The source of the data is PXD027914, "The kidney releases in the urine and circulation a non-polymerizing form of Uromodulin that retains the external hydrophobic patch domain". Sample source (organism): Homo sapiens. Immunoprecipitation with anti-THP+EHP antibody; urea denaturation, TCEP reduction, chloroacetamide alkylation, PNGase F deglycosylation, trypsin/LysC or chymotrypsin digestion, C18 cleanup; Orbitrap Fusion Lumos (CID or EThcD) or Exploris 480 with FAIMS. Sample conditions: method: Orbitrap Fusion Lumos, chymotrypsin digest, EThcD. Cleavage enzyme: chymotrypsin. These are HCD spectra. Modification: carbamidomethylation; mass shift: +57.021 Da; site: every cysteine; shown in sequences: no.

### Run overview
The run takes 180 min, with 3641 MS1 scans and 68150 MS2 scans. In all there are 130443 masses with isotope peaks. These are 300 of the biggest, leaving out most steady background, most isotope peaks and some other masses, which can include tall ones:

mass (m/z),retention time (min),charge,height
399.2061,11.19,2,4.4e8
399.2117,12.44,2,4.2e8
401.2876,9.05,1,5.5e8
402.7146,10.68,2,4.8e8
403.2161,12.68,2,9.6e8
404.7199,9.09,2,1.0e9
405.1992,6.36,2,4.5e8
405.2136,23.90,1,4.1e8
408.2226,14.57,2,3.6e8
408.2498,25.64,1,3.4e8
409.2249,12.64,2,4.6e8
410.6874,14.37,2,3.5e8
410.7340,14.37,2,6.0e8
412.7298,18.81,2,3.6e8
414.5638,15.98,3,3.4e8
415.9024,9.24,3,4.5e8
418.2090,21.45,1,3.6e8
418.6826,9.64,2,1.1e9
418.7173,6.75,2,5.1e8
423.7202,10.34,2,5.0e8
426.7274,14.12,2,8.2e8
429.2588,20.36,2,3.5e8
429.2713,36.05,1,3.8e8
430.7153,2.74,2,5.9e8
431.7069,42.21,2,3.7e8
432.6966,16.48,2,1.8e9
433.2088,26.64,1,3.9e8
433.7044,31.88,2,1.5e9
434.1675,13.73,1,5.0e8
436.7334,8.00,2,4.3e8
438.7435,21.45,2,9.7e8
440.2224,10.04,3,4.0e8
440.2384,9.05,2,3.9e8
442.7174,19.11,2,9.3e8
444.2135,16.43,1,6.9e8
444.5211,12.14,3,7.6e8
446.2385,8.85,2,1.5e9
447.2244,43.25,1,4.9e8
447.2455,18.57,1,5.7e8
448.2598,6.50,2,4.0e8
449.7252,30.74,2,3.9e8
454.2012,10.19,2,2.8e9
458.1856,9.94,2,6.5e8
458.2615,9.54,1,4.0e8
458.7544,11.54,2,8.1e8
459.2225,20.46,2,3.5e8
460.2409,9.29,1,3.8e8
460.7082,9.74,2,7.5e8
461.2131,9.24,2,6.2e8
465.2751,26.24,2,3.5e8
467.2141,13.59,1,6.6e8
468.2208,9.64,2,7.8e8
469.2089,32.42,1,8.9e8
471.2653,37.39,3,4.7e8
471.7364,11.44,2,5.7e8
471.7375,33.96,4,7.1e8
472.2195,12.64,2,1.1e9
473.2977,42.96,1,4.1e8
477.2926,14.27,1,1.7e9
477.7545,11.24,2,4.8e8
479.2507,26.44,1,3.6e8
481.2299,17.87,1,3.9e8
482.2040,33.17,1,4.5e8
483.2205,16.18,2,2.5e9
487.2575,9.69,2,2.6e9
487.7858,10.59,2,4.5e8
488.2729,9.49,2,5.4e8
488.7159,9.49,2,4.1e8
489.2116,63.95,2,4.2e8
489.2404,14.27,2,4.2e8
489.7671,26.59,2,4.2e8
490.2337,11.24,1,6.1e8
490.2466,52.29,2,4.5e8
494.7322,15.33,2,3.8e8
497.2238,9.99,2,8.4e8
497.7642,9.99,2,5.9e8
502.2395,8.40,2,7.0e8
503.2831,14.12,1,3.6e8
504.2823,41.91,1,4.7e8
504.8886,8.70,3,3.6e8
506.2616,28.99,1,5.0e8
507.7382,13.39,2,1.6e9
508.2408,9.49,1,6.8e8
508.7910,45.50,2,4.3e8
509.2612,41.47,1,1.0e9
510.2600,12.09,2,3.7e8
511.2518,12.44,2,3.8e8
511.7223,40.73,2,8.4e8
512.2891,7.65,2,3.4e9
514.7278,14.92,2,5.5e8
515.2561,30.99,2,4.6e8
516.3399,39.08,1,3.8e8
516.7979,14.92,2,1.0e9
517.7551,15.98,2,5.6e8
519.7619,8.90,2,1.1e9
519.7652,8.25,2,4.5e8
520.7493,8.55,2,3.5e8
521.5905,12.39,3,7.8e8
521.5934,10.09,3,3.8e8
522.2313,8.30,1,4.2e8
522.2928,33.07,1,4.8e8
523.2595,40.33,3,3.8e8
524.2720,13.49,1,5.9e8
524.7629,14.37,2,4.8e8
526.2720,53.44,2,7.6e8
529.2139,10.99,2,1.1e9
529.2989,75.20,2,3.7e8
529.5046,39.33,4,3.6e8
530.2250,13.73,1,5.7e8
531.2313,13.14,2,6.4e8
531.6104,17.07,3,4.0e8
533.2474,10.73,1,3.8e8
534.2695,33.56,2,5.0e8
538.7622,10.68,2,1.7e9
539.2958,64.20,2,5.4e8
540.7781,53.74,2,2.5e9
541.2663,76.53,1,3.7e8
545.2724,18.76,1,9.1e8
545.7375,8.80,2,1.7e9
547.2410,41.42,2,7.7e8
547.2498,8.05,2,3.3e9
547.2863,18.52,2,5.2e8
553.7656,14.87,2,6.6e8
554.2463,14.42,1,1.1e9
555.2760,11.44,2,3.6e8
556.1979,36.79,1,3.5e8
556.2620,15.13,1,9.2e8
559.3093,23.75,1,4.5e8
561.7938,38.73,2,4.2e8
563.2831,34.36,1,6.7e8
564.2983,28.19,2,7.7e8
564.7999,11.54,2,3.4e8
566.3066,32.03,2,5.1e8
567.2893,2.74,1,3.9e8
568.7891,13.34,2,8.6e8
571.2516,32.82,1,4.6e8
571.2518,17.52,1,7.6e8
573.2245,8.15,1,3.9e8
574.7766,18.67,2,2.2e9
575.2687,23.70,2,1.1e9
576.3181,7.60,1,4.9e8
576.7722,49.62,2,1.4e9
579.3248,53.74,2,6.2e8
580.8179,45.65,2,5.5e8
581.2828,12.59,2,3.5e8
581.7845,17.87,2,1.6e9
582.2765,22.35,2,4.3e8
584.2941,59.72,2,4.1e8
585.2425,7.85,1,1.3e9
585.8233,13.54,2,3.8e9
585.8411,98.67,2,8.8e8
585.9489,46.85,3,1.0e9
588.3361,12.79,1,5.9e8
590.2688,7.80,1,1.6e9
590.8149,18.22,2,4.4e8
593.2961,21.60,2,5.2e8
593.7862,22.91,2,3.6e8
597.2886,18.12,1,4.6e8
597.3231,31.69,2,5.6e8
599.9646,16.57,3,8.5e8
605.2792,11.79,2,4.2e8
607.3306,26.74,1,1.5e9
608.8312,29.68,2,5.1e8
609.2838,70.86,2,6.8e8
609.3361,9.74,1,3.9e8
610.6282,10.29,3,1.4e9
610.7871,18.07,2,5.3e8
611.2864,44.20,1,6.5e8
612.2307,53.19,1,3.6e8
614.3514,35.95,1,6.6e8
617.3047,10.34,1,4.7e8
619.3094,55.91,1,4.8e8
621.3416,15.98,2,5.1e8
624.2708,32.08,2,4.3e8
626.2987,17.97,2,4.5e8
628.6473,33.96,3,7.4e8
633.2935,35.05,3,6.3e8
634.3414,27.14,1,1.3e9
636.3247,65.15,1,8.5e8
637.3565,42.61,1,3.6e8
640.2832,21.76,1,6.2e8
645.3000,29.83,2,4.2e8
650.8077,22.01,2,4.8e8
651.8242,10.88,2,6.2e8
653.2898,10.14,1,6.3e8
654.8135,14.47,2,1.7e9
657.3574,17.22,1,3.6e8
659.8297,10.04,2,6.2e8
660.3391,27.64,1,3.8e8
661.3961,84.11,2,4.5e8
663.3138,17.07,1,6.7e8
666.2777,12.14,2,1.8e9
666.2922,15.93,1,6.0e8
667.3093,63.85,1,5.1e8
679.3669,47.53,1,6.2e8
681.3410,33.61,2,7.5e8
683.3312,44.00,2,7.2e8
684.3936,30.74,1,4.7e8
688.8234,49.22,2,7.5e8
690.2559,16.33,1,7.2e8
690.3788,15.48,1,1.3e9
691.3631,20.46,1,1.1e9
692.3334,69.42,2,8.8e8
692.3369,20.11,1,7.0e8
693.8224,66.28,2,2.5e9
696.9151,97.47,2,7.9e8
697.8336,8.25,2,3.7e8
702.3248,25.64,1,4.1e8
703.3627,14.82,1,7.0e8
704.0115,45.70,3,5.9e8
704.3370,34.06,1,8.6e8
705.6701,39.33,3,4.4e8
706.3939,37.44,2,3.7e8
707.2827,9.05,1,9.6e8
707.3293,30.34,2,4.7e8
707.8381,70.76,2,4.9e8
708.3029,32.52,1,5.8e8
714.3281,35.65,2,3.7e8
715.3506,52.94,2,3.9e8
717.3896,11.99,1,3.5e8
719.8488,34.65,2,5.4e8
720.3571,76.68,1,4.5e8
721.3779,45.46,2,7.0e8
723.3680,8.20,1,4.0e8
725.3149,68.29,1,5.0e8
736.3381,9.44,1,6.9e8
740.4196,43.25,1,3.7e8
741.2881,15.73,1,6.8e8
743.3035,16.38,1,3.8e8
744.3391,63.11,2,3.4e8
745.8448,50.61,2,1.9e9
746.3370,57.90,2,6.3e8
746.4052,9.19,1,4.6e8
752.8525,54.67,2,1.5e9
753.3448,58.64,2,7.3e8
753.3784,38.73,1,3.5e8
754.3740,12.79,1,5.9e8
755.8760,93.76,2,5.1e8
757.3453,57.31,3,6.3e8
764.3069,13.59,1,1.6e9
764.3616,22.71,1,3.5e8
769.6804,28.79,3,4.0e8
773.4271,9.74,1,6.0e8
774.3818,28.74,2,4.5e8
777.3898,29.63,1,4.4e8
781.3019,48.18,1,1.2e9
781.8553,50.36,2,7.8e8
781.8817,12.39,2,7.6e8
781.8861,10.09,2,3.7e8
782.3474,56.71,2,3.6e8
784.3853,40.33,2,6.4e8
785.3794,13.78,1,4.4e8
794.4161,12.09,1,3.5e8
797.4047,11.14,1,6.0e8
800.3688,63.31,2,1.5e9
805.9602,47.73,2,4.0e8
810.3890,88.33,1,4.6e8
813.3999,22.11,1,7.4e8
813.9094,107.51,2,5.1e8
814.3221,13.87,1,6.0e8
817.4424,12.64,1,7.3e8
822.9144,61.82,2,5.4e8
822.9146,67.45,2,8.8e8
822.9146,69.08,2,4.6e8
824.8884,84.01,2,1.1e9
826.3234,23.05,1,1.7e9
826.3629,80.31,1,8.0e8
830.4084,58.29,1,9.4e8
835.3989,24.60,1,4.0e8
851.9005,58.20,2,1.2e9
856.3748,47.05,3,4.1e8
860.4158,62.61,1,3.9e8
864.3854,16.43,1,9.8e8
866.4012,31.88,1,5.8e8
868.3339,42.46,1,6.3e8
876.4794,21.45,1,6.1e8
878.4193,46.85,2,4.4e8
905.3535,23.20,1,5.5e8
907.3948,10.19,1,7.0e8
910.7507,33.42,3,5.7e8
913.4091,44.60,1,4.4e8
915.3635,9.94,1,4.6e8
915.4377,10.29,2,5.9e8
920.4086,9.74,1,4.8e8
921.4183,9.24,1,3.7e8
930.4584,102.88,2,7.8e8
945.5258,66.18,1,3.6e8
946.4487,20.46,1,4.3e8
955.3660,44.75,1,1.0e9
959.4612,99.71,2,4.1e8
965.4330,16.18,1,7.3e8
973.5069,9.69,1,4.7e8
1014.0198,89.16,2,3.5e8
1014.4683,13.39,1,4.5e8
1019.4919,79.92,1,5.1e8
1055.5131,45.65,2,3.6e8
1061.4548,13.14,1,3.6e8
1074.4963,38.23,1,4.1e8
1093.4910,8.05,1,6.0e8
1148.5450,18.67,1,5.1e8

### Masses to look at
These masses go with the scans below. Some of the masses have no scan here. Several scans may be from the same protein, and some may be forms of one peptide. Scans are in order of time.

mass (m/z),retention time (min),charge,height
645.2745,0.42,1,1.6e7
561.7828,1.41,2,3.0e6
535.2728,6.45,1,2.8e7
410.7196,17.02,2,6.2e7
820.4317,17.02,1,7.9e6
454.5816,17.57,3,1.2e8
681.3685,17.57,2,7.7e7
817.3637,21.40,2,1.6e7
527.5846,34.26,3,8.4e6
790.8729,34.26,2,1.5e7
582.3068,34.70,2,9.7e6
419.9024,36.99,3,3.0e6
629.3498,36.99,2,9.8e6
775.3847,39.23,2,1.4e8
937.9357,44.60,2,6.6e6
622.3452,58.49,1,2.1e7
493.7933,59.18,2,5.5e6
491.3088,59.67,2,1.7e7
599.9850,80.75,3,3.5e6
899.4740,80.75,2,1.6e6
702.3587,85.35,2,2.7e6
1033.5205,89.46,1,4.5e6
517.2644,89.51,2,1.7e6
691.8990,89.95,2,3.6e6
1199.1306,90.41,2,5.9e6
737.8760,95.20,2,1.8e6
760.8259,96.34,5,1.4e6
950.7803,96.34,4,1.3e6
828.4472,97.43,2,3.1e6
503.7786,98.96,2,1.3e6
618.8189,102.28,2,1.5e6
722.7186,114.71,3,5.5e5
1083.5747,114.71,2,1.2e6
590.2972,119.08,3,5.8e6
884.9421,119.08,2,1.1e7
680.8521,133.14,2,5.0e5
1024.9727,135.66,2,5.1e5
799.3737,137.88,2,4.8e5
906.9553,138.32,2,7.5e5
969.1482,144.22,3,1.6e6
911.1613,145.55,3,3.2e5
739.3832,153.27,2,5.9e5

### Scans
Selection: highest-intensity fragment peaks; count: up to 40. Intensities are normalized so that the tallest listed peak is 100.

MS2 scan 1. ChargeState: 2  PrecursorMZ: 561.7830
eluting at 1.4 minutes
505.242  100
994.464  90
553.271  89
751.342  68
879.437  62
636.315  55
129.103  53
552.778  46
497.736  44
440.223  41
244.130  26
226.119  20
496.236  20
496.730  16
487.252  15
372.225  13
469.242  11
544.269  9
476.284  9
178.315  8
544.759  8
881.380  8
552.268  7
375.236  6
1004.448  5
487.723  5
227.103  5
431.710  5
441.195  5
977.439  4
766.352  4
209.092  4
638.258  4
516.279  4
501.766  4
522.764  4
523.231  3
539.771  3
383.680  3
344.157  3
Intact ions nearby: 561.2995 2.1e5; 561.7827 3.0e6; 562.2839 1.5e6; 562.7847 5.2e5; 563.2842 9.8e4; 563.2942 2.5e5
Marked peaks: 375.236 -> y3 +SRL, 476.284 -> y4 +T, 636.315 -> y5 +C, 751.342 -> y6 +N[Deamidated], 879.437 -> y7 +K, 440.223 -> y7++, 994.464 -> y8 +D, 497.736 -> y8++, 244.130 -> b2 +KD, 372.225 -> b3 +K, 487.252 -> b4 +N[Deamidated], 496.236 -> b8++, 431.710 -> y7-NH3++, 977.439 -> y8-NH3, 226.119 -> b2-H2O, 227.103 -> b2-NH3, 469.242 -> b4-H2O, 487.723 -> b8-NH3++, 552.778 -> parent-H2O++, 553.271 -> parent-NH3++
Candidate sequences:
* KDKN[Deamidated]CTSRL, high, 99%
From: Angiotensinogen (AGT, P01019)

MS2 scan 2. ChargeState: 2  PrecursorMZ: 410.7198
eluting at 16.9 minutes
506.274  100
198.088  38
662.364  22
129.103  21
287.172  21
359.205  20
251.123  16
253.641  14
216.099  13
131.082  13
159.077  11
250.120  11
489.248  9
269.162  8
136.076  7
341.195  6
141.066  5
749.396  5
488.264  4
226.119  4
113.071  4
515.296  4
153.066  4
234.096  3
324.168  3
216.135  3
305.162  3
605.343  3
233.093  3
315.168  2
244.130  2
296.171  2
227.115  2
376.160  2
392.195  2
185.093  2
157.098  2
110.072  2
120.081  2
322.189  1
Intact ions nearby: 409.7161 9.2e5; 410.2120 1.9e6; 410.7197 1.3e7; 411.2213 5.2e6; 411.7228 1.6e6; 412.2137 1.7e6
Marked peaks: 322.189 -> y2 +RF, 506.274 -> y4 +PS, 253.641 -> y4++, 605.343 -> y5 +V, 662.364 -> y6 +G, 749.396 -> y7 +S, 159.077 -> b2 +AS, 216.099 -> b3 +G, 315.168 -> b4 +V, 305.162 -> y2-NH3, 392.195 -> y3-NH3, 488.264 -> y4-H2O, 489.248 -> y4-NH3, 141.066 -> b2-H2O, 198.088 -> b3-H2O, 131.082 -> a2, 287.172 -> a4, 129.103 -> int GV-CO, 157.098 -> int GV, 185.093 -> int PS, 226.119 -> int SGV-H2O, 244.130 -> int SGV, 341.195 -> int PSR, 120.081 -> F immonium
Candidate sequences:
* ASGVPSRF, fairly high, 95%

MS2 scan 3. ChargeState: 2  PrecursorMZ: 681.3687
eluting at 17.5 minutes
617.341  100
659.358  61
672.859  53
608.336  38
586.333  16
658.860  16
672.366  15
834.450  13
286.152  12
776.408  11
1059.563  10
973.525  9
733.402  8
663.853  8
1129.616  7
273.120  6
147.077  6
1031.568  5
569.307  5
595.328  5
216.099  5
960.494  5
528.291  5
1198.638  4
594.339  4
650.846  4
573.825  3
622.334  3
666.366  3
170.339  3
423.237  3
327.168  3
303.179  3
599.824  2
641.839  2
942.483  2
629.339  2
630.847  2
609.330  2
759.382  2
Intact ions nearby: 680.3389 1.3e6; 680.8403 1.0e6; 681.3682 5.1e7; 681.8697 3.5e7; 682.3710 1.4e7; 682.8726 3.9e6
Marked peaks: 147.077 -> y1 +Q, 303.179 -> y2 +R, 586.333 -> y5 +PSV, 733.402 -> y6 +F, 834.450 -> y7 +T, 573.825 -> y10++ +GVR, 630.847 -> y11++ +N, 216.099 -> b2 +TN, 273.120 -> b3 +G, 528.291 -> b5 +VR, 629.339 -> b6 +T, 776.408 -> b7 +F, 960.494 -> b9 +PS, 1059.563 -> b10 +V, 608.336 -> b11++ +R, 286.152 -> y2-NH3, 569.307 -> y5-NH3, 973.525 -> y8-NH3, 1129.616 -> y10-NH3, 622.334 -> y11-NH3++, 759.382 -> b7-NH3, 942.483 -> b9-H2O, 1198.638 -> b11-NH3, 599.824 -> b11-NH3++, 1031.568 -> a10, 672.366 -> parent-H2O++, 672.859 -> parent-NH3++
Candidate sequences:
* TNGVRTFPSVRQ, high, 99%

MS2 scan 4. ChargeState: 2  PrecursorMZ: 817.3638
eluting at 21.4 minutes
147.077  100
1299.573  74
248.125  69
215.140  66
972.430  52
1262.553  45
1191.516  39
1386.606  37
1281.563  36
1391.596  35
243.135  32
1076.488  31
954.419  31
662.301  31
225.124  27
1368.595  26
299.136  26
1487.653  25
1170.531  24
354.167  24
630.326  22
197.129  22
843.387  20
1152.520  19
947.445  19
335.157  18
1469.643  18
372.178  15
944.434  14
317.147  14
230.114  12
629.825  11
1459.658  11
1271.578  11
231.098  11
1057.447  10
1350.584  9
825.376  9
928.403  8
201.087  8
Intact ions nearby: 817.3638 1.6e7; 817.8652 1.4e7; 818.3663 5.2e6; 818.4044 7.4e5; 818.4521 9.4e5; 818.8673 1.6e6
Marked peaks: 147.077 -> y1 +Q, 248.125 -> y2 +T, 335.157 -> y3 +S, 662.301 -> y6 +PTE, 947.445 -> y8 +RE, 1076.488 -> y9 +E, 1191.516 -> y10 +D, 1262.553 -> y11 +A, 1391.596 -> y12 +E, 243.135 -> b2 +EL, 372.178 -> b3 +E, 843.387 -> b7, 972.430 -> b8 +E, 1170.531 -> b10 +PT, 1299.573 -> b11 +E, 1386.606 -> b12 +S, 1487.653 -> b13 +T, 230.114 -> y2-H2O, 231.098 -> y2-NH3, 317.147 -> y3-H2O, 225.124 -> b2-H2O, 354.167 -> b3-H2O, 825.376 -> b7-H2O, 954.419 -> b8-H2O, 1152.520 -> b10-H2O, 1281.563 -> b11-H2O, 1368.595 -> b12-H2O, 1469.643 -> b13-H2O, 215.140 -> a2, 944.434 -> a8, 1271.578 -> a11, 1459.658 -> a13, 201.087 -> int EA
Candidate sequences:
* ELEADEREPTESTQ, high, 99%
From: Angiotensinogen (AGT, P01019)

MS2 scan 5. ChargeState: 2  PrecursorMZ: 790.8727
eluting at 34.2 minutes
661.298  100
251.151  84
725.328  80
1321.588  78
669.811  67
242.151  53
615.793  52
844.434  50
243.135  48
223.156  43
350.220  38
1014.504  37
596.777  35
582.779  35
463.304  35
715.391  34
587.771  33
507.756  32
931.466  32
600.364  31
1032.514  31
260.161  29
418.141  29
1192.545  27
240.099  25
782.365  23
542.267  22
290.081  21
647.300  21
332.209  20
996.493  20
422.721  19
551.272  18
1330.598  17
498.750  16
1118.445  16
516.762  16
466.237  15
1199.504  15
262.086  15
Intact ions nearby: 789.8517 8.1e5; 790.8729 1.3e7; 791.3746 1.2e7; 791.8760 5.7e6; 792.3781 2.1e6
Marked peaks: 260.161 -> y2 +QL, 1118.445 -> y9, 1330.598 -> y11 +VI, 251.151 -> b2 +HL, 350.220 -> b3 +V, 463.304 -> b4 +I, 600.364 -> b5 +H, 715.391 -> b6 +N[Deamidated], 844.434 -> b7 +E, 422.721 -> b7++, 931.466 -> b8 +S, 466.237 -> b8++, 1032.514 -> b9 +T, 516.762 -> b9++, 1192.545 -> b10 +C, 596.777 -> b10++, 1321.588 -> b11 +E, 661.298 -> b11++, 725.328 -> b12++ +Q, 242.151 -> y2-H2O, 243.135 -> y2-NH3, 332.209 -> b3-H2O, 1014.504 -> b9-H2O, 507.756 -> b9-H2O++, 587.771 -> b10-H2O++, 223.156 -> a2, 782.365 -> parent-NH3++, 262.086 -> int TC, 290.081 -> int CE, 418.141 -> int CEQ
Candidate sequences:
* HLVIHN[Deamidated]ESTCEQL, high, 99%
From: Angiotensinogen (AGT, P01019)

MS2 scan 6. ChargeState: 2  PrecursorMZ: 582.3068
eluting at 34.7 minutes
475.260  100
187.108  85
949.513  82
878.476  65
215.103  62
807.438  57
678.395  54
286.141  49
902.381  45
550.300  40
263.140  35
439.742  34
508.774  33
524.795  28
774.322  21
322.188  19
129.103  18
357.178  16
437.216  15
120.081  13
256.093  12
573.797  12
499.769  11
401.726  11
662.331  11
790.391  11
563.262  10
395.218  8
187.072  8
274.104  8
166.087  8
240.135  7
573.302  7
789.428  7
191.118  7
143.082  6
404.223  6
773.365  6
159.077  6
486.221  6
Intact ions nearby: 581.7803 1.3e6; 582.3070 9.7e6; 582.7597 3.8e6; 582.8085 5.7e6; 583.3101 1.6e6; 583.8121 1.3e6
Marked peaks: 166.087 -> y1 +F, 322.188 -> y2 +R, 437.216 -> y3 +D, 550.300 -> y4 +I, 678.395 -> y5 +K, 807.438 -> y6 +E, 404.223 -> y6++, 878.476 -> y7 +A, 439.742 -> y7++, 949.513 -> y8 +A, 475.260 -> y8++, 524.795 -> y9++ +V, 215.103 -> b2 +DV, 286.141 -> b3 +A, 357.178 -> b4 +A, 486.221 -> b5 +E, 499.769 -> b9++, 789.428 -> y6-H2O, 395.218 -> y6-H2O++, 187.108 -> a2, 573.302 -> parent-H2O++, 573.797 -> parent-NH3++, 143.082 -> int AA, 120.081 -> F immonium
Candidate sequences:
* DVAAEKIDRF, high, 99%
From: Angiotensinogen (AGT, P01019)

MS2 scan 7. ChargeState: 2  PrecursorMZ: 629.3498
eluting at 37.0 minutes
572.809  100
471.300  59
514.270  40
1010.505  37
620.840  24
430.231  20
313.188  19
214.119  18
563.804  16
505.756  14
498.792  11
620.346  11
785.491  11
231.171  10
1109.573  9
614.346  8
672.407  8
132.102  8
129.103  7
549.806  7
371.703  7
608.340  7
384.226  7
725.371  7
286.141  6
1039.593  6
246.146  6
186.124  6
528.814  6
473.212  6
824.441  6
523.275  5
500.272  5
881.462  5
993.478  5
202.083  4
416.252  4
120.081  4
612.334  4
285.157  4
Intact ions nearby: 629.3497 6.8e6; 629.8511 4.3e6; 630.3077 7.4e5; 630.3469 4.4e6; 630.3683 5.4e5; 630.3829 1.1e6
Marked peaks: 132.102 -> y1 +L, 231.171 -> y2 +V, 672.407 -> y6, 785.491 -> y7 +I, 471.300 -> y8++ +R, 528.814 -> y9++ +D, 202.083 -> b2 +SN, 473.212 -> b4 +DR, 371.703 -> b6++ +IR, 514.270 -> b9++ +VGE, 563.804 -> b10++ +V, 1039.593 -> y9-NH3, 725.371 -> b6-NH3, 824.441 -> b7-NH3, 881.462 -> b8-NH3, 1010.505 -> b9-NH3, 505.756 -> b9-NH3++, 1109.573 -> b10-NH3, 620.346 -> parent-H2O++, 620.840 -> parent-NH3++, 286.141 -> int VGE
Candidate sequences:
* SNDRIRVGEVL, high, 99%
From: Angiotensinogen (AGT, P01019)

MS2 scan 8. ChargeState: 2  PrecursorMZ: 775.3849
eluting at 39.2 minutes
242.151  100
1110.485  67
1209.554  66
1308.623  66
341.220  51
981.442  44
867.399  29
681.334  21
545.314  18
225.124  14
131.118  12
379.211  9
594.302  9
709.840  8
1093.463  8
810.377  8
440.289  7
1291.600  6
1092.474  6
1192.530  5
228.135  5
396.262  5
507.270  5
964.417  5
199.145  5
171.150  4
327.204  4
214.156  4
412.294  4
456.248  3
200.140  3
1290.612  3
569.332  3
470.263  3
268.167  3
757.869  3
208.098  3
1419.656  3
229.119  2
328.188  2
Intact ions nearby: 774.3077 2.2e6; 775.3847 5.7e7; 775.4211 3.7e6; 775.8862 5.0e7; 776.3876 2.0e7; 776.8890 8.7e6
Marked peaks: -
Candidate sequences: unknown

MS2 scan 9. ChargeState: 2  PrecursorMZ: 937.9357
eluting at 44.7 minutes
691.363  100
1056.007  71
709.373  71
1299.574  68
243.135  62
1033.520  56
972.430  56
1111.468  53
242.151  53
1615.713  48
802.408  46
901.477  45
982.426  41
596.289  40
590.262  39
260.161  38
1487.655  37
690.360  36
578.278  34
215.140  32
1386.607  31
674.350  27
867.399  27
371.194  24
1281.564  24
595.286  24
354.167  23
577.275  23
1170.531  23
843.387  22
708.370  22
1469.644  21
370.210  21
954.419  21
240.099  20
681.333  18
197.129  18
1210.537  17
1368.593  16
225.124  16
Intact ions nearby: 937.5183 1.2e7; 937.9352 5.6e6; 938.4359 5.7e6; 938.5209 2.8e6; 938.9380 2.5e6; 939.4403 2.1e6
Relative to scan 4, the neutral mass is about 241.14 Da heavier. Recurring here: that scan's b2, b7, b8, b10, b11, b12 and b13.
Marked peaks: 260.161 -> y2 +QL, 243.135 -> b2 +EL, 843.387 -> b7, 972.430 -> b8 +E, 1170.531 -> b10 +PT, 1299.574 -> b11 +E, 1386.607 -> b12 +S, 1487.655 -> b13 +T, 1615.713 -> b14 +Q, 242.151 -> y2-H2O, 370.210 -> y3-H2O, 371.194 -> y3-NH3, 225.124 -> b2-H2O, 354.167 -> b3-H2O, 954.419 -> b8-H2O, 1281.564 -> b11-H2O, 1368.593 -> b12-H2O, 1469.644 -> b13-H2O, 215.140 -> a2
Candidate sequences:
* ELEADEREPTESTQQL, high, 99%
From: Angiotensinogen (AGT, P01019)

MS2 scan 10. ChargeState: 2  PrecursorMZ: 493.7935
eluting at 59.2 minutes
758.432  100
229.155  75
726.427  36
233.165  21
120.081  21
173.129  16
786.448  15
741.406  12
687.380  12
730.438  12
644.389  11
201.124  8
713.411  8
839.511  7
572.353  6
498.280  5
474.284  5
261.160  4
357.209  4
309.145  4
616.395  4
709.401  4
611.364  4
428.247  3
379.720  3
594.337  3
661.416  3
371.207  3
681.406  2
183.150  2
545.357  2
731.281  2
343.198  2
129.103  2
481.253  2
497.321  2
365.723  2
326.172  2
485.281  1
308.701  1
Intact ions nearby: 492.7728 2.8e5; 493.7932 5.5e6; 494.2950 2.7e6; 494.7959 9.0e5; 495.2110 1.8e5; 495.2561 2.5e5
Marked peaks: 229.155 -> y2 +PL, 343.198 -> y3 +N, 726.427 -> y7, 839.511 -> y8 +L, 261.160 -> b2 +FL, 474.284 -> b4 +GR, 644.389 -> b6 +VA, 758.432 -> b7 +N, 379.720 -> b7++, 428.247 -> b8++ +P, 326.172 -> y3-NH3, 709.401 -> y7-NH3, 741.406 -> b7-NH3, 371.207 -> b7-NH3++, 233.165 -> a2, 616.395 -> a6, 730.438 -> a7, 485.281 -> parent-NH3++, 120.081 -> F immonium
Candidate sequences:
* FLGRVANPL, high, 99%
From: Angiotensinogen (AGT, P01019)

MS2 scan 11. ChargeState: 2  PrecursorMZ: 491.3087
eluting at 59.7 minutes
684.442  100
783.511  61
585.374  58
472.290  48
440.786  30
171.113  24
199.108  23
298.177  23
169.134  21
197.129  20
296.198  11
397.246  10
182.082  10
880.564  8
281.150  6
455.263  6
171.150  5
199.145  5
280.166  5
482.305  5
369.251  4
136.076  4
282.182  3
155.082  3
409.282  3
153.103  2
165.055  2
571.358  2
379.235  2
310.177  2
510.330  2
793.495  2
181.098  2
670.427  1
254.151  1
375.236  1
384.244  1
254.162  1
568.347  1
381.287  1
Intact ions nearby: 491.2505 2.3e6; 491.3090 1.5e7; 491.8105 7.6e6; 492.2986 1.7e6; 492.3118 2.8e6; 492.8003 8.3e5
Marked peaks: 375.236 -> y3 +RSL, 472.290 -> y4 +P, 585.374 -> y5 +L, 684.442 -> y6 +V, 783.511 -> y7 +V, 880.564 -> y8 +P, 440.786 -> y8++, 199.108 -> b2 +TP, 298.177 -> b3 +V, 397.246 -> b4 +V, 510.330 -> b5 +L, 455.263 -> y4-NH3, 568.347 -> y5-NH3, 181.098 -> b2-H2O, 280.166 -> b3-H2O, 379.235 -> b4-H2O, 171.113 -> a2, 369.251 -> a4, 482.305 -> parent-H2O++, 169.134 -> int PV-CO, 171.150 -> int VV-CO, 197.129 -> int PV, 199.145 -> int VV, 254.162 -> int PR, 296.198 -> int PVV, 409.282 -> int PVVL
Candidate sequences:
* TPVVLPRSL, high, 99%
From: Angiotensinogen (AGT, P01019)

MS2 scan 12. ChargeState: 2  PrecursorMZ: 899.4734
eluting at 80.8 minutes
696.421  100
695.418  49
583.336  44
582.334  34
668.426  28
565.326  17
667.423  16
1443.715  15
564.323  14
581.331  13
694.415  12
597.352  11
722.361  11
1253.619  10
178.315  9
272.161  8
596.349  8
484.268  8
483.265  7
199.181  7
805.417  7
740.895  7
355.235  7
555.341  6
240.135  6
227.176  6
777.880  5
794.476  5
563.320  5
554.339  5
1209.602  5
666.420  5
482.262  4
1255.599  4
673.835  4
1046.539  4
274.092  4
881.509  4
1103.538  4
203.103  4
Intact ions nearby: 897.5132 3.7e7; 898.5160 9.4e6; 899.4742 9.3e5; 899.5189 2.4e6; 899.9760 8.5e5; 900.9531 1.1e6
Marked peaks: 1046.539 -> y10, 1209.602 -> y11 +Y, 673.835 -> y12++ +H, 1443.715 -> y13 +P, 722.361 -> y13++, 227.176 -> b2 +LI, 355.235 -> b3 +Q, 1253.619 -> b11, 740.895 -> b13++ +KV, 805.417 -> b14++ +E, 777.880 -> y14-NH3++, 199.181 -> a2
Candidate sequences:
* LIQPHYASDLDKVEGL, high, 99%
From: Angiotensinogen (AGT, P01019)

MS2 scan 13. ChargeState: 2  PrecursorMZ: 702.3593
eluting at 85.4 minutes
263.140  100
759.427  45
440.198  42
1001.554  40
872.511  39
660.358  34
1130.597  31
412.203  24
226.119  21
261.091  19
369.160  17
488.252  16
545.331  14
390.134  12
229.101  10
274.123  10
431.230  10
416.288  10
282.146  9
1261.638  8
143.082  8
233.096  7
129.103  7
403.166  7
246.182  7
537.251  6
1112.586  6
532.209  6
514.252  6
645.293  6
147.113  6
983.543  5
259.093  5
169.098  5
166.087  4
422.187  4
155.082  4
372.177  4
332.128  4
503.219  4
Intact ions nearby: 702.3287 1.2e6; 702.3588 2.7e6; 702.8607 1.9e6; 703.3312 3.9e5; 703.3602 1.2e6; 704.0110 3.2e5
Marked peaks: 147.113 -> y1 +K, 246.182 -> y2 +V, 416.288 -> y4 +GL, 545.331 -> y5 +E, 660.358 -> y6 +D, 759.427 -> y7 +V, 872.511 -> y8 +L, 1001.554 -> y9 +E, 1130.597 -> y10 +E, 1261.638 -> y11 +M, 143.082 -> b2 +AA, 274.123 -> b3 +M, 403.166 -> b4 +E, 532.209 -> b5 +E, 645.293 -> b6 +L, 129.103 -> y1-H2O, 983.543 -> y9-H2O, 1112.586 -> y10-H2O, 233.096 -> int ME-CO, 259.093 -> int EE, 261.091 -> int ME, 332.128 -> int AME, 372.177 -> int EEL, 390.134 -> int MEE, 503.219 -> int MEEL
Candidate sequences:
* AAMEELVDEGLVK, high, 99%
From: Aldo-keto reductase family 1 member B1 (AKR1B1, P15121)

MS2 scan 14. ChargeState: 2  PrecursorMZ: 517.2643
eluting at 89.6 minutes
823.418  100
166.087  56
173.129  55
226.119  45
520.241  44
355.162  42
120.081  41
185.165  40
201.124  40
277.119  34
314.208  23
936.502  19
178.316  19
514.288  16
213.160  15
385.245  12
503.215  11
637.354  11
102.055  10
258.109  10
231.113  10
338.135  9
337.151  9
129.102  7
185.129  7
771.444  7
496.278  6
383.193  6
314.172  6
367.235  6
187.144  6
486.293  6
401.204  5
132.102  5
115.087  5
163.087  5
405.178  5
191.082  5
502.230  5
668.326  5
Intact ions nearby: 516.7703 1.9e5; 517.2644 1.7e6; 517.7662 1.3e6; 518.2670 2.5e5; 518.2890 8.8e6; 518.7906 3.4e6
Marked peaks: 166.087 -> y1 +F, 520.241 -> y4 +PQE, 201.124 -> b2 +SL, 314.208 -> b3 +L, 385.245 -> b4 +A, 514.288 -> b5 +E, 277.119 -> y2-H2O, 405.178 -> y3-H2O, 502.230 -> y4-H2O, 503.215 -> y4-NH3, 367.235 -> b4-H2O, 496.278 -> b5-H2O, 173.129 -> a2, 486.293 -> a5, 185.129 -> int LA, 226.119 -> int PQ, 258.109 -> int QE, 314.172 -> int LAE, 337.151 -> int EPQ-H2O, 355.162 -> int EPQ, 102.055 -> E immonium, 120.081 -> F immonium
Candidate sequences:
* SLLAEPQEF, fairly high, 95%
From: Angiotensinogen (AGT, P01019)

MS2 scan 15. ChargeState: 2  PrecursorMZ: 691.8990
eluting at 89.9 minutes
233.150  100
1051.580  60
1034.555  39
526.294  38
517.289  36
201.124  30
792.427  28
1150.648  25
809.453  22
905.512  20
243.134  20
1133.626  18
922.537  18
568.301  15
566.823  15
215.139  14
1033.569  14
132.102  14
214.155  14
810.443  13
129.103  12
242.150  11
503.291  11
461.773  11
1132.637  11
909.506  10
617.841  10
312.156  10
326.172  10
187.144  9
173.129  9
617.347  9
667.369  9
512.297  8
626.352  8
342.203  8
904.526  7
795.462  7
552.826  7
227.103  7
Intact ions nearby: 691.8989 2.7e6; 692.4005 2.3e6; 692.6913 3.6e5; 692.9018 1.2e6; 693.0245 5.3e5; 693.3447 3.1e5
Marked peaks: 132.102 -> y1 +L, 233.150 -> y2 +T, 242.150 -> b2 +QL, 809.453 -> b7, 922.537 -> b8 +L, 461.773 -> b8++, 1051.580 -> b9 +E, 526.294 -> b9++, 1150.648 -> b10 +V, 626.352 -> b11++ +T, 215.139 -> y2-H2O, 792.427 -> b7-NH3, 904.526 -> b8-H2O, 905.512 -> b8-NH3, 1033.569 -> b9-H2O, 1034.555 -> b9-NH3, 517.289 -> b9-H2O++, 1132.637 -> b10-H2O, 1133.626 -> b10-NH3, 566.823 -> b10-H2O++, 617.347 -> b11-H2O++, 617.841 -> b11-NH3++, 214.155 -> a2, 173.129 -> int VT-CO, 201.124 -> int VT, 227.103 -> int PE, 243.134 -> int LE, 326.172 -> int PEV, 342.203 -> int EVL, 568.301 -> int PEVLE, 667.369 -> int PEVLEV
Candidate sequences:
* QLNKPEVLEVTL, high, 99%
From: Angiotensinogen (AGT, P01019)

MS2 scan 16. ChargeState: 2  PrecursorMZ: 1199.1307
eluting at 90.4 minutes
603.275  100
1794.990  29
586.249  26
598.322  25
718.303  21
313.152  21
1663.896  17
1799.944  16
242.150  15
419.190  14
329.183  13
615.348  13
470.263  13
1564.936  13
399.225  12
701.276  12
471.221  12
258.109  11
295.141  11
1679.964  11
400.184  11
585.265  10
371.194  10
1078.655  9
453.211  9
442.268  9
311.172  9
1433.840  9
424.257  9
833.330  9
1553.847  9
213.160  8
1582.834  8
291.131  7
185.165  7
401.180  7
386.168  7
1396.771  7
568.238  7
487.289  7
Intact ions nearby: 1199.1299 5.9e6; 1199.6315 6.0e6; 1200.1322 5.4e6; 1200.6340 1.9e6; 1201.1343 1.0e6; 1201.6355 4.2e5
Marked peaks: -
Candidate sequences: no peptide assigned

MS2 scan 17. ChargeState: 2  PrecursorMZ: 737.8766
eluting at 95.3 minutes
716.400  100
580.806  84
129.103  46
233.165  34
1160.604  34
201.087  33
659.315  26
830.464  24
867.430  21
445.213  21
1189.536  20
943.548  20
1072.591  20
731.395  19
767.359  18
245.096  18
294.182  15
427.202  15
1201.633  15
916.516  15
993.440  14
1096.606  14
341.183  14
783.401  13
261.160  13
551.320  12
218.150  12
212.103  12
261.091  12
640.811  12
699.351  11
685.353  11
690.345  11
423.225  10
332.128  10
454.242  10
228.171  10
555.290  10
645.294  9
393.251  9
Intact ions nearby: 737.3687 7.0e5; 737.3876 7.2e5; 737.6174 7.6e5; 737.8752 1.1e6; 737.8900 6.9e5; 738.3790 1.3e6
Relative to scan 13, this peptide measures about 71.03 Da heavier. Recurring here: scan 13's b6. Shifted by that mass: that scan's y1 to 218.150 (y2 here), y6 to 731.395 (y7 here), y7 to 830.464 (y8 here), y8 to 943.548 (y9 here), y9 to 1072.591 (y10 here).
Marked peaks: 218.150 -> y2 +KA, 731.395 -> y7, 830.464 -> y8 +V, 943.548 -> y9 +L, 1072.591 -> y10 +E, 1201.633 -> y11 +E, 645.294 -> b6
Candidate sequences:
* AAMEELVDEGLVKA, fairly high, 90%
From: Aldo-keto reductase family 1 member B1 (AKR1B1, P15121)

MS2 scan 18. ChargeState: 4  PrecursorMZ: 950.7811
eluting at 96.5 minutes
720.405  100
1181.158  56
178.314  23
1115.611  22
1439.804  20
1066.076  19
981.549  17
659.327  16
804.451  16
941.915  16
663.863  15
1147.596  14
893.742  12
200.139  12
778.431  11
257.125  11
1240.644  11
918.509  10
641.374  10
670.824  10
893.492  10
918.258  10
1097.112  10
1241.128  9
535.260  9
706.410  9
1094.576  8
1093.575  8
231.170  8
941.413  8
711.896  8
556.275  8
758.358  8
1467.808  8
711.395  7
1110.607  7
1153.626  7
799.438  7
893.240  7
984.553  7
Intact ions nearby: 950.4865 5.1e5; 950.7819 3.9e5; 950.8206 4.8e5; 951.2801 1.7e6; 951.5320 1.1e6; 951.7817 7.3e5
Marked peaks: 231.170 -> y2 +VL, 1467.808 -> y13, 1097.112 -> y20++, 1181.158 -> y22++ +PA, 200.139 -> b2 +AK, 641.374 -> b7, 981.549 -> b10 +PKD, 663.863 -> b13++ +PTF, 1439.804 -> b14 +I, 720.405 -> b14++, 804.451 -> b16++ +PA, 778.431 -> b23+++, 711.395 -> b14-H2O++, 711.896 -> b14-NH3++, 257.125 -> int ANA
Candidate sequences:
* AKANAGKPKDPTFIPAPIQAKTSPVDEKALQDQLVL, fairly high, 90%
From: Angiotensinogen (AGT, P01019)

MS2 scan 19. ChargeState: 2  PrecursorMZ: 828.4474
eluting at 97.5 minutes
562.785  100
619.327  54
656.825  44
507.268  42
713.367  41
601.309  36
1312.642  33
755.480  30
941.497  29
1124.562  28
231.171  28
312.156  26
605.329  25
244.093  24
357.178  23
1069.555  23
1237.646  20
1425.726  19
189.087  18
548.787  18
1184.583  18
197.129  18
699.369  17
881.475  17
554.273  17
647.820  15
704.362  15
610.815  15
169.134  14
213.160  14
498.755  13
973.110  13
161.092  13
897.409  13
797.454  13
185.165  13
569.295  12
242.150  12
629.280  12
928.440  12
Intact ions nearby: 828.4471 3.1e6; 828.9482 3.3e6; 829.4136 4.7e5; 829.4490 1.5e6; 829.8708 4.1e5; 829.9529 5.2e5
Marked peaks: 231.171 -> y2 +VL, 189.087 -> b2 +TS, 629.280 -> b6, 941.497 -> b9 +KAL, 1069.555 -> b10 +Q, 1184.583 -> b11 +D, 1312.642 -> b12 +Q, 656.825 -> b12++, 1425.726 -> b13 +L, 713.367 -> b13++, 213.160 -> y2-H2O, 647.820 -> b12-H2O++, 704.362 -> b13-H2O++, 161.092 -> a2, 312.156 -> int PVD, 357.178 -> int LQD, 569.295 -> int PVDEK
Candidate sequences:
* TSPVDEKALQDQLVL, high, 99%
From: Angiotensinogen (AGT, P01019)

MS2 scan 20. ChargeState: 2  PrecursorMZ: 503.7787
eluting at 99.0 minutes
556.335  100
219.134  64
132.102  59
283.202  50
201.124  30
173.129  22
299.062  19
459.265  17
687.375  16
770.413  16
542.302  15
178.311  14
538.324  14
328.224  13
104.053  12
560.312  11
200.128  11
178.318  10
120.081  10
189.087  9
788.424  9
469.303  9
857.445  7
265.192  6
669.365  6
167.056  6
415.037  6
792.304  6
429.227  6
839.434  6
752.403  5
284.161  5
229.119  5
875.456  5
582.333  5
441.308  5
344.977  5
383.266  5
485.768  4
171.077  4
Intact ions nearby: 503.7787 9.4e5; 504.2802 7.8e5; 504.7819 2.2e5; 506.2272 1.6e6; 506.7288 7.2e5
Marked peaks: -
Candidate sequences: no peptide assigned

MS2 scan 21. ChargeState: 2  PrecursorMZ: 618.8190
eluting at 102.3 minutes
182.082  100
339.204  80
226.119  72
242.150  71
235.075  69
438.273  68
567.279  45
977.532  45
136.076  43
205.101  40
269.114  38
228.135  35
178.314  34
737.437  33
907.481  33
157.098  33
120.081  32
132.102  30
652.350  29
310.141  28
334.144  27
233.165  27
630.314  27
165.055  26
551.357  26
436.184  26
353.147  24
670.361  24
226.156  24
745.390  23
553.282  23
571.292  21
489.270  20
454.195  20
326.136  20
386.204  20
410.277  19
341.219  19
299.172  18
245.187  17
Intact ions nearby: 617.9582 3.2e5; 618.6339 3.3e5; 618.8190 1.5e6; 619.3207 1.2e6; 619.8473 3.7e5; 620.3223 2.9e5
Marked peaks: 182.082 -> y1 +Y, 269.114 -> y2 +S, 326.136 -> y3 +G, 454.195 -> y4 +Q, 567.279 -> y5 +L, 571.292 -> b5, 670.361 -> b6 +V, 436.184 -> y4-H2O, 553.282 -> b5-H2O, 652.350 -> b6-H2O, 205.101 -> a2, 299.172 -> int LQG, 339.204 -> int PQL, 341.219 -> int QLV, 386.204 -> int LQGS, 438.273 -> int PQLV, 551.357 -> int PQLVL, 136.076 -> Y immonium
Candidate sequences:
* TMPQLVLQGSY, high, 99%
From: Angiotensinogen (AGT, P01019)

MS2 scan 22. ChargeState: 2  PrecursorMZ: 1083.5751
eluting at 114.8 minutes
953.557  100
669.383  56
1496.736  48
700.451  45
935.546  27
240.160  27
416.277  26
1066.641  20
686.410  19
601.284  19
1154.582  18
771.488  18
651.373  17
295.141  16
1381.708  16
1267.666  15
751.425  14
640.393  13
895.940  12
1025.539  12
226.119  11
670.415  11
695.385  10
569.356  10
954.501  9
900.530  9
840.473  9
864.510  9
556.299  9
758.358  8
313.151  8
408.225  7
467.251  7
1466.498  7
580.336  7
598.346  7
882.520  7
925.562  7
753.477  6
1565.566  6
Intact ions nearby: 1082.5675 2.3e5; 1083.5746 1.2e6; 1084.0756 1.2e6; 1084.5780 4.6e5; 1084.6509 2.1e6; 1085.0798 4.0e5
Marked peaks: 670.415 -> y6, 695.385 -> b7, 954.501 -> b10 +TSA, 1025.539 -> b11 +A, 1154.582 -> b12 +E, 1267.666 -> b13 +L, 1381.708 -> b14 +N, 1496.736 -> b15 +D, 895.940 -> b18-H2O++, 295.141 -> int PQS-H2O, 313.151 -> int PQS
Candidate sequences:
* AAERGPITSAAELNDPQSILL, fairly high, 90%
From: Endoglin (ENG, P17813)

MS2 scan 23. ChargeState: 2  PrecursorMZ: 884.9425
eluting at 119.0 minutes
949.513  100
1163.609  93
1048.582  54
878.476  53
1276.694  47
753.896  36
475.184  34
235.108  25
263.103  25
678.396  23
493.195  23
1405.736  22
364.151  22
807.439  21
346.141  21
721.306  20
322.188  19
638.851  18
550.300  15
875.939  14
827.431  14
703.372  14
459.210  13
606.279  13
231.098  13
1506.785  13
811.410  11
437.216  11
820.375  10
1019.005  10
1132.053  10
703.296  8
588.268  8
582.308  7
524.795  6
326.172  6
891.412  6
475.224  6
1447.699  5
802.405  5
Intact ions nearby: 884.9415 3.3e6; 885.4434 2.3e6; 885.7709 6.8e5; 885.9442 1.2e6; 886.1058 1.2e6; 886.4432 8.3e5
Against scan 6, the neutral mass is about 605.27 Da heavier. Shared peaks include scan 6's y2, y3, y4, y5, y6, y7, y8 and y9++. Moved by the same mass, divided by the ion's charge: scan 6's b2 to 820.375 (b7 here), b3 to 891.412 (b8 here), b9++ to 802.405 (b14++ here).
Marked peaks: 322.188 -> y2 +RF, 437.216 -> y3 +D, 550.300 -> y4 +I, 678.396 -> y5 +K, 807.439 -> y6 +E, 878.476 -> y7 +A, 949.513 -> y8 +A, 1048.582 -> y9 +V, 524.795 -> y9++, 1163.609 -> y10 +D, 582.308 -> y10++, 1276.694 -> y11 +L, 638.851 -> y11++, 1405.736 -> y12 +E, 703.372 -> y12++, 1506.785 -> y13 +T, 753.896 -> y13++, 827.431 -> y14++ +F, 263.103 -> b2 +DF, 364.151 -> b3 +T, 493.195 -> b4 +E, 606.279 -> b5 +L, 721.306 -> b6 +D, 820.375 -> b7 +V, 891.412 -> b8 +A, 1447.699 -> b13, 802.405 -> b14++ +R, 346.141 -> b3-H2O, 475.184 -> b4-H2O, 588.268 -> b5-H2O, 703.296 -> b6-H2O, 235.108 -> a2, 875.939 -> parent-H2O++, 231.098 -> int TE, 459.210 -> int TELD
Candidate sequences:
* DFTELDVAAEKIDRF, high, 99%
From: Angiotensinogen (AGT, P01019)

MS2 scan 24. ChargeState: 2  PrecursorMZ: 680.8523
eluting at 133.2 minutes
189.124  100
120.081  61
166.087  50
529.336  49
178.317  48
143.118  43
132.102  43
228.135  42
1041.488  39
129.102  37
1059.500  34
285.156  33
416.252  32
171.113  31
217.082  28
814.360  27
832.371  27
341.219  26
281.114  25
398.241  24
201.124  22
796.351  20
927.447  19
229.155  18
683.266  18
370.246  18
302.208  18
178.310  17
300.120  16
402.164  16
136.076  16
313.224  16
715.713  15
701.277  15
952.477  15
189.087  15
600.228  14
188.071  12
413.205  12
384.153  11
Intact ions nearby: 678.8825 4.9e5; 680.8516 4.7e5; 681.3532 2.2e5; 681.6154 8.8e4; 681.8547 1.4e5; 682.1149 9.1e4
Marked peaks: 132.102 -> y1 +L, 189.124 -> y2 +G, 302.208 -> y3 +L, 416.252 -> y5 +GG, 529.336 -> y6 +L, 217.082 -> b2 +SE, 402.164 -> b4 +GQ, 832.371 -> b8, 1059.500 -> b11 +LGG, 171.113 -> y2-H2O, 341.219 -> y4-H2O, 384.153 -> b4-H2O, 600.228 -> b6-H2O, 701.277 -> b7-H2O, 814.360 -> b8-H2O, 927.447 -> b9-H2O, 1041.488 -> b11-H2O, 189.087 -> a2, 228.135 -> int LGG, 285.156 -> int GGLG
Candidate sequences:
* SEGQSETILGGLGL, high, 99%
From: Aldo-keto reductase family 7 member A3 (AKR7A3, O95154)

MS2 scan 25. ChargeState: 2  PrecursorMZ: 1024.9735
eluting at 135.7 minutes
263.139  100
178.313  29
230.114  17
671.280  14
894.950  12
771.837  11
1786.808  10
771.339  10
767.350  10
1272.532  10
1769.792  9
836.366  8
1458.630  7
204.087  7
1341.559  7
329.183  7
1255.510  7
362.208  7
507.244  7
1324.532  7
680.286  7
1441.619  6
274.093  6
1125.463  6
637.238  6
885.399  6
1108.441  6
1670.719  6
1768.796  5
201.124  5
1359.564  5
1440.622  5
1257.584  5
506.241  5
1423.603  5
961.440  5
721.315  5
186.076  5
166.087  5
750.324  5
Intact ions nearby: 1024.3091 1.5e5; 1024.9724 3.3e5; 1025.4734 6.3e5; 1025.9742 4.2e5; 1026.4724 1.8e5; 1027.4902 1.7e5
Marked peaks: 166.087 -> y1 +F, 263.139 -> y2 +P, 362.208 -> y3 +V, 767.350 -> b6, 1125.463 -> b9 +QDN[Deamidated], 1272.532 -> b10 +F, 1359.564 -> b11 +S, 680.286 -> b11++, 1458.630 -> b12 +V, 1786.808 -> b15 +TQV, 637.238 -> b5-NH3, 750.324 -> b6-NH3, 1108.441 -> b9-NH3, 1255.510 -> b10-NH3, 1341.559 -> b11-H2O, 671.280 -> b11-H2O++, 1440.622 -> b12-H2O, 771.339 -> b13-H2O++, 771.837 -> b13-NH3++, 1670.719 -> b14-NH3, 1768.796 -> b15-H2O, 1769.792 -> b15-NH3, 885.399 -> b15-NH3++, 201.124 -> int VT, 230.114 -> int TQ, 329.183 -> int VTQ, 1441.619 -> b12-H2O 13C
Candidate sequences:
* QHWSDIQDN[Deamidated]FSVTQVPF, fairly high, 90%
* QHWSDIQ[Deamidated]DNFSVTQVPF, very low, 5%
From: Angiotensinogen (AGT, P01019)

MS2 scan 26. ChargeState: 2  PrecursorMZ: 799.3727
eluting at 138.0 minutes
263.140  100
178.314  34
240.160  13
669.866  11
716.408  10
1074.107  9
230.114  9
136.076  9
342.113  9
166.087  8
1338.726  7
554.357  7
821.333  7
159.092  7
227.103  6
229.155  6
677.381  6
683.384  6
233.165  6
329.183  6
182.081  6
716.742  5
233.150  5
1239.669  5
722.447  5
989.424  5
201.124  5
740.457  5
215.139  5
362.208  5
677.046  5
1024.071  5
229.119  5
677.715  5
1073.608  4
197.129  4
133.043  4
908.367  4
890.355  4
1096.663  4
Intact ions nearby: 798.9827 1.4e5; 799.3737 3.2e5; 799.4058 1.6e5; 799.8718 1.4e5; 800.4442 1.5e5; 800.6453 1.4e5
Against scan 25, the neutral mass is about 451.20 Da lighter. The peaks in common include that scan's y1, y2 and y3. Moved by the same mass: scan 25's b10 to 821.333 (b7 here), b11 to 908.367 (b8 here).
Marked peaks: 166.087 -> y1 +F, 263.140 -> y2 +P, 362.208 -> y3 +V, 821.333 -> b7, 908.367 -> b8 +S, 890.355 -> b8-H2O, 989.424 -> b9-H2O, 329.183 -> int VTQ
Candidate sequences:
* SDIQDN[Deamidated]FSVTQVPF, medium, 75%
* SDIQ[Deamidated]DNFSVTQVPF, very low, 10%
From: Angiotensinogen (AGT, P01019), if the peptide is right

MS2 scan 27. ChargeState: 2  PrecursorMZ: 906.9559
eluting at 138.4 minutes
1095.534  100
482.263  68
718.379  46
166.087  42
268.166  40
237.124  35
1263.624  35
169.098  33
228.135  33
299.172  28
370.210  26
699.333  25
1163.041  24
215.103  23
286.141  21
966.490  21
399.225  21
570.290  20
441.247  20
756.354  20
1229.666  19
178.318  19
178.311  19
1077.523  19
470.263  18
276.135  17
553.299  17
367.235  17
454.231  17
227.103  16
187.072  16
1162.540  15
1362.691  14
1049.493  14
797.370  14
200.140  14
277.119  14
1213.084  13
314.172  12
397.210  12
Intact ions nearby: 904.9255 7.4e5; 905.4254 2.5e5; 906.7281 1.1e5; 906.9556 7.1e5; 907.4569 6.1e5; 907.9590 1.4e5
Marked peaks: 166.087 -> y1 +F, 237.124 -> y2 +A, 718.379 -> y7, 228.135 -> b2 +NL, 299.172 -> b3 +A, 370.210 -> b4 +A, 441.247 -> b5 +A, 570.290 -> b6 +E, 699.333 -> b7 +E, 756.354 -> b8 +G, 966.490 -> b10 +PL, 1095.534 -> b11 +E, 1263.624 -> b13 +PA, 1362.691 -> b14 +V, 1077.523 -> b11-H2O, 200.140 -> a2, 169.098 -> int PA, 187.072 -> int EG, 215.103 -> int VD, 227.103 -> int EP, 268.166 -> int GPL, 286.141 -> int VDA, 314.172 -> int VVD, 367.235 -> int PAVV, 397.210 -> int EGPL, 482.263 -> int PAVVD, 553.299 -> int PAVVDA
Candidate sequences:
* NLAAAEEGPLEPAVVDAF, high, 99%
From: Aldo-keto reductase family 7 member A3 (AKR7A3, O95154) (or a close relative)

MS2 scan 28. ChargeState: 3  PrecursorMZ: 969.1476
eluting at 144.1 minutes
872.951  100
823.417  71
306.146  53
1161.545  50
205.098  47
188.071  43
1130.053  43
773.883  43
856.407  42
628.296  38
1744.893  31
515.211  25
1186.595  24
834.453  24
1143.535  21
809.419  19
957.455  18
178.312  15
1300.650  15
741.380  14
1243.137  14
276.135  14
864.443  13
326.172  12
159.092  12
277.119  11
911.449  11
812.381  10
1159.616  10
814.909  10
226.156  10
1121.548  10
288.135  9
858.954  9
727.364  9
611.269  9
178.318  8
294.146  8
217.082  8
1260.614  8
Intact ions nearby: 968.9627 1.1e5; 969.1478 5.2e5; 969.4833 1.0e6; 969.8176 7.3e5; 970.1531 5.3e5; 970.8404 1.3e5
Marked peaks: 205.098 -> y1 +W, 306.146 -> y2 +T, 1161.545 -> y10, 1260.614 -> y11 +V, 226.156 -> b2 +KP, 834.453 -> b7, 1159.616 -> b10 +PLD, 773.883 -> b14++, 823.417 -> b15++ +V, 1744.893 -> b16 +V, 872.951 -> b16++, 1130.053 -> b21++, 1186.595 -> b22++ +I, 1243.137 -> b23++ +L, 1300.650 -> b24++ +D, 288.135 -> y2-H2O, 1143.535 -> y10-H2O, 814.909 -> b15-NH3++, 864.443 -> b16-NH3++, 1121.548 -> b21-NH3++, 217.082 -> int ES, 277.119 -> int EF, 326.172 -> int PLD, 515.211 -> int PSDTN, 628.296 -> int PSDTNI, 159.092 -> W immonium
Candidate sequences:
* KPGKEFFPLDESGNVVPSDTNILDTW, fairly high, 90%
From: Aldo-keto reductase family 1 member B1 (AKR1B1, P15121)

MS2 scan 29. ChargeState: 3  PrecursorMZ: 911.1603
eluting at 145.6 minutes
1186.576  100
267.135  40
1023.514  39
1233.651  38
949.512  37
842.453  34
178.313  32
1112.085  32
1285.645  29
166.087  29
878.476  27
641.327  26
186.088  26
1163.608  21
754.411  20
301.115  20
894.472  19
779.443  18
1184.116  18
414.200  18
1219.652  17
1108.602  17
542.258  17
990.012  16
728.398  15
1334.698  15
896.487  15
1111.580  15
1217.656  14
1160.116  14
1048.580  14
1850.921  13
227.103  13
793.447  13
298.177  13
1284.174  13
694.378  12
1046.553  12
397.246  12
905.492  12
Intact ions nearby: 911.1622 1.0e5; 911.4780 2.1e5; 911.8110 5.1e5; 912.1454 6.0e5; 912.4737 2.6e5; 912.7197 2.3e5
Compared with scan 23, the neutral mass is about 962.59 Da heavier. The peaks in common include scan 23's y7, y8, y9 and y10.
Marked peaks: 166.087 -> y1 +F, 878.476 -> y7, 949.512 -> y8 +A, 1048.580 -> y9 +V, 1163.608 -> y10 +D, 1111.580 -> y19++, 1217.656 -> y21++ +VL, 298.177 -> b3 +TPV, 397.246 -> b4 +V, 728.398 -> b13++, 842.453 -> b15++ +LD, 905.492 -> parent-NH3+++, 1112.085 -> y19++ 13C
Candidate sequences:
* TPVVLPRSLDFTELDVAAEKIDRF, fairly high, 90%
From: Angiotensinogen (AGT, P01019)

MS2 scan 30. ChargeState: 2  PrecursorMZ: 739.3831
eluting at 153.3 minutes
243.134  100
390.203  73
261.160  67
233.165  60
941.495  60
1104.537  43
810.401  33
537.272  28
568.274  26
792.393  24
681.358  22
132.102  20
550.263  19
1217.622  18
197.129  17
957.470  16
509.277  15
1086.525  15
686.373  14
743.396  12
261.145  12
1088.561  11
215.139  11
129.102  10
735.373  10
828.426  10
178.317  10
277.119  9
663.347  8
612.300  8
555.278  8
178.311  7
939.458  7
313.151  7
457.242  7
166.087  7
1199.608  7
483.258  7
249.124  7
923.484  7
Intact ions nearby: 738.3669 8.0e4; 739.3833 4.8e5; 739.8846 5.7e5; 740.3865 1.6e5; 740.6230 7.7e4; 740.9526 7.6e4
Marked peaks: 132.102 -> y1 +L, 261.145 -> y2 +E, 686.373 -> y6, 743.396 -> y7 +G, 941.495 -> y9 +PT, 1088.561 -> y10 +F, 261.160 -> b2 +FL, 390.203 -> b3 +E, 537.272 -> b4 +F, 735.373 -> b6 +PT, 792.393 -> b7 +G, 1104.537 -> b10 +PSQ, 1217.622 -> b11 +L, 243.134 -> y2-H2O, 923.484 -> y9-H2O, 1086.525 -> b10-H2O, 1199.608 -> b11-H2O, 233.165 -> a2, 509.277 -> a4, 249.124 -> int EF-CO, 277.119 -> int EF, 313.151 -> int PSQ, 555.278 -> int PSQLE, 568.274 -> int PTGPSQ
Candidate sequences:
* FLEFPTGPSQLEL, high, 99%
From: Endoglin (ENG, P17813)

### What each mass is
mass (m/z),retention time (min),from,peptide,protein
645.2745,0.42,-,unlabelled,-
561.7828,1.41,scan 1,KDKN[Deamidated]CTSRL,AGT
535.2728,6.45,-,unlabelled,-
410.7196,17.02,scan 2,ASGVPSRF,-
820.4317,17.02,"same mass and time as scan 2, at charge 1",ASGVPSRF,-
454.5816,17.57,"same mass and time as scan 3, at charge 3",TNGVRTFPSVRQ,-
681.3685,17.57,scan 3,TNGVRTFPSVRQ,-
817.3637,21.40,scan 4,ELEADEREPTESTQ,AGT
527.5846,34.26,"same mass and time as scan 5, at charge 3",HLVIHN[Deamidated]ESTCEQL,AGT
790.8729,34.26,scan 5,HLVIHN[Deamidated]ESTCEQL,AGT
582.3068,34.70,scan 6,DVAAEKIDRF,AGT
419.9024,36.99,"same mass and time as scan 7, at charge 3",SNDRIRVGEVL,AGT
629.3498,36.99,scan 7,SNDRIRVGEVL,AGT
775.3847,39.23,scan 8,unlabelled,-
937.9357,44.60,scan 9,ELEADEREPTESTQQL,AGT
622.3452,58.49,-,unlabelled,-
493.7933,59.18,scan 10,FLGRVANPL,AGT
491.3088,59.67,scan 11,TPVVLPRSL,AGT
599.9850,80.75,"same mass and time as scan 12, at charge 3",LIQPHYASDLDKVEGL,AGT
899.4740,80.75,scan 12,LIQPHYASDLDKVEGL,AGT
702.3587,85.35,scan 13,AAMEELVDEGLVK,AKR1B1
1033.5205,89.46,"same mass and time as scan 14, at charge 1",SLLAEPQEF,AGT
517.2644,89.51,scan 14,SLLAEPQEF,AGT
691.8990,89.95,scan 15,QLNKPEVLEVTL,AGT
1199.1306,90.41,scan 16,unlabelled,-
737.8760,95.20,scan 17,AAMEELVDEGLVKA,AKR1B1
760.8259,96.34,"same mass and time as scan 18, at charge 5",AKANAGKPKDPTFIPAPIQAKTSPVDEKALQDQLVL,AGT
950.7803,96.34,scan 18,AKANAGKPKDPTFIPAPIQAKTSPVDEKALQDQLVL,AGT
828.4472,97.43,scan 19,TSPVDEKALQDQLVL,AGT
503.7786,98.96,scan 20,unlabelled,-
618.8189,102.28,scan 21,TMPQLVLQGSY,AGT
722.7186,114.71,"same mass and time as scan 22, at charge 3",AAERGPITSAAELNDPQSILL,ENG
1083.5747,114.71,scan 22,AAERGPITSAAELNDPQSILL,ENG
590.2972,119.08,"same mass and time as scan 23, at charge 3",DFTELDVAAEKIDRF,AGT
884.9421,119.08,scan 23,DFTELDVAAEKIDRF,AGT
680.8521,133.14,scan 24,SEGQSETILGGLGL,AKR7A3
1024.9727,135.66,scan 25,QHWSDIQDN[Deamidated]FSVTQVPF (site uncertain),AGT
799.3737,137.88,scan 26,SDIQDN[Deamidated]FSVTQVPF (uncertain),"AGT, if the peptide is right"
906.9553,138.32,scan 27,NLAAAEEGPLEPAVVDAF,AKR7A3 (or a close relative)
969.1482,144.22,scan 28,KPGKEFFPLDESGNVVPSDTNILDTW,AKR1B1
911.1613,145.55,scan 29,TPVVLPRSLDFTELDVAAEKIDRF,AGT
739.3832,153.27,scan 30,FLEFPTGPSQLEL,ENG

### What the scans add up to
- Scans 1, 4, 5, 6, 7, 9, 10, 11, 12, 14, 15, 18, 19, 21, 23, 25 and 29: 17 peptides of Angiotensinogen (AGT, P01019). These scans cover residues 33-81, 158-166, 222-245, 283-291, 311-327, 335-350, 371-381, 406-416, 422-447 and 465-473 of its 476 residues. Scan 26 may belong here too.
- Scans 13, 17 and 28: 3 peptides of Aldo-keto reductase family 1 member B1 (AKR1B1, P15121). These scans cover residues 117-156 of its 316 residues.
- Scans 22 and 30: 2 peptides of Endoglin (ENG, P17813). These scans cover residues 68-80 and 150-170 of its 658 residues.
- Scans 24 and 27: 2 peptides of Aldo-keto reductase family 7 member A3 (AKR7A3, O95154). These scans cover residues 50-63 and 298-315 of its 331 residues. 1 of the peptides could also come from a close relative.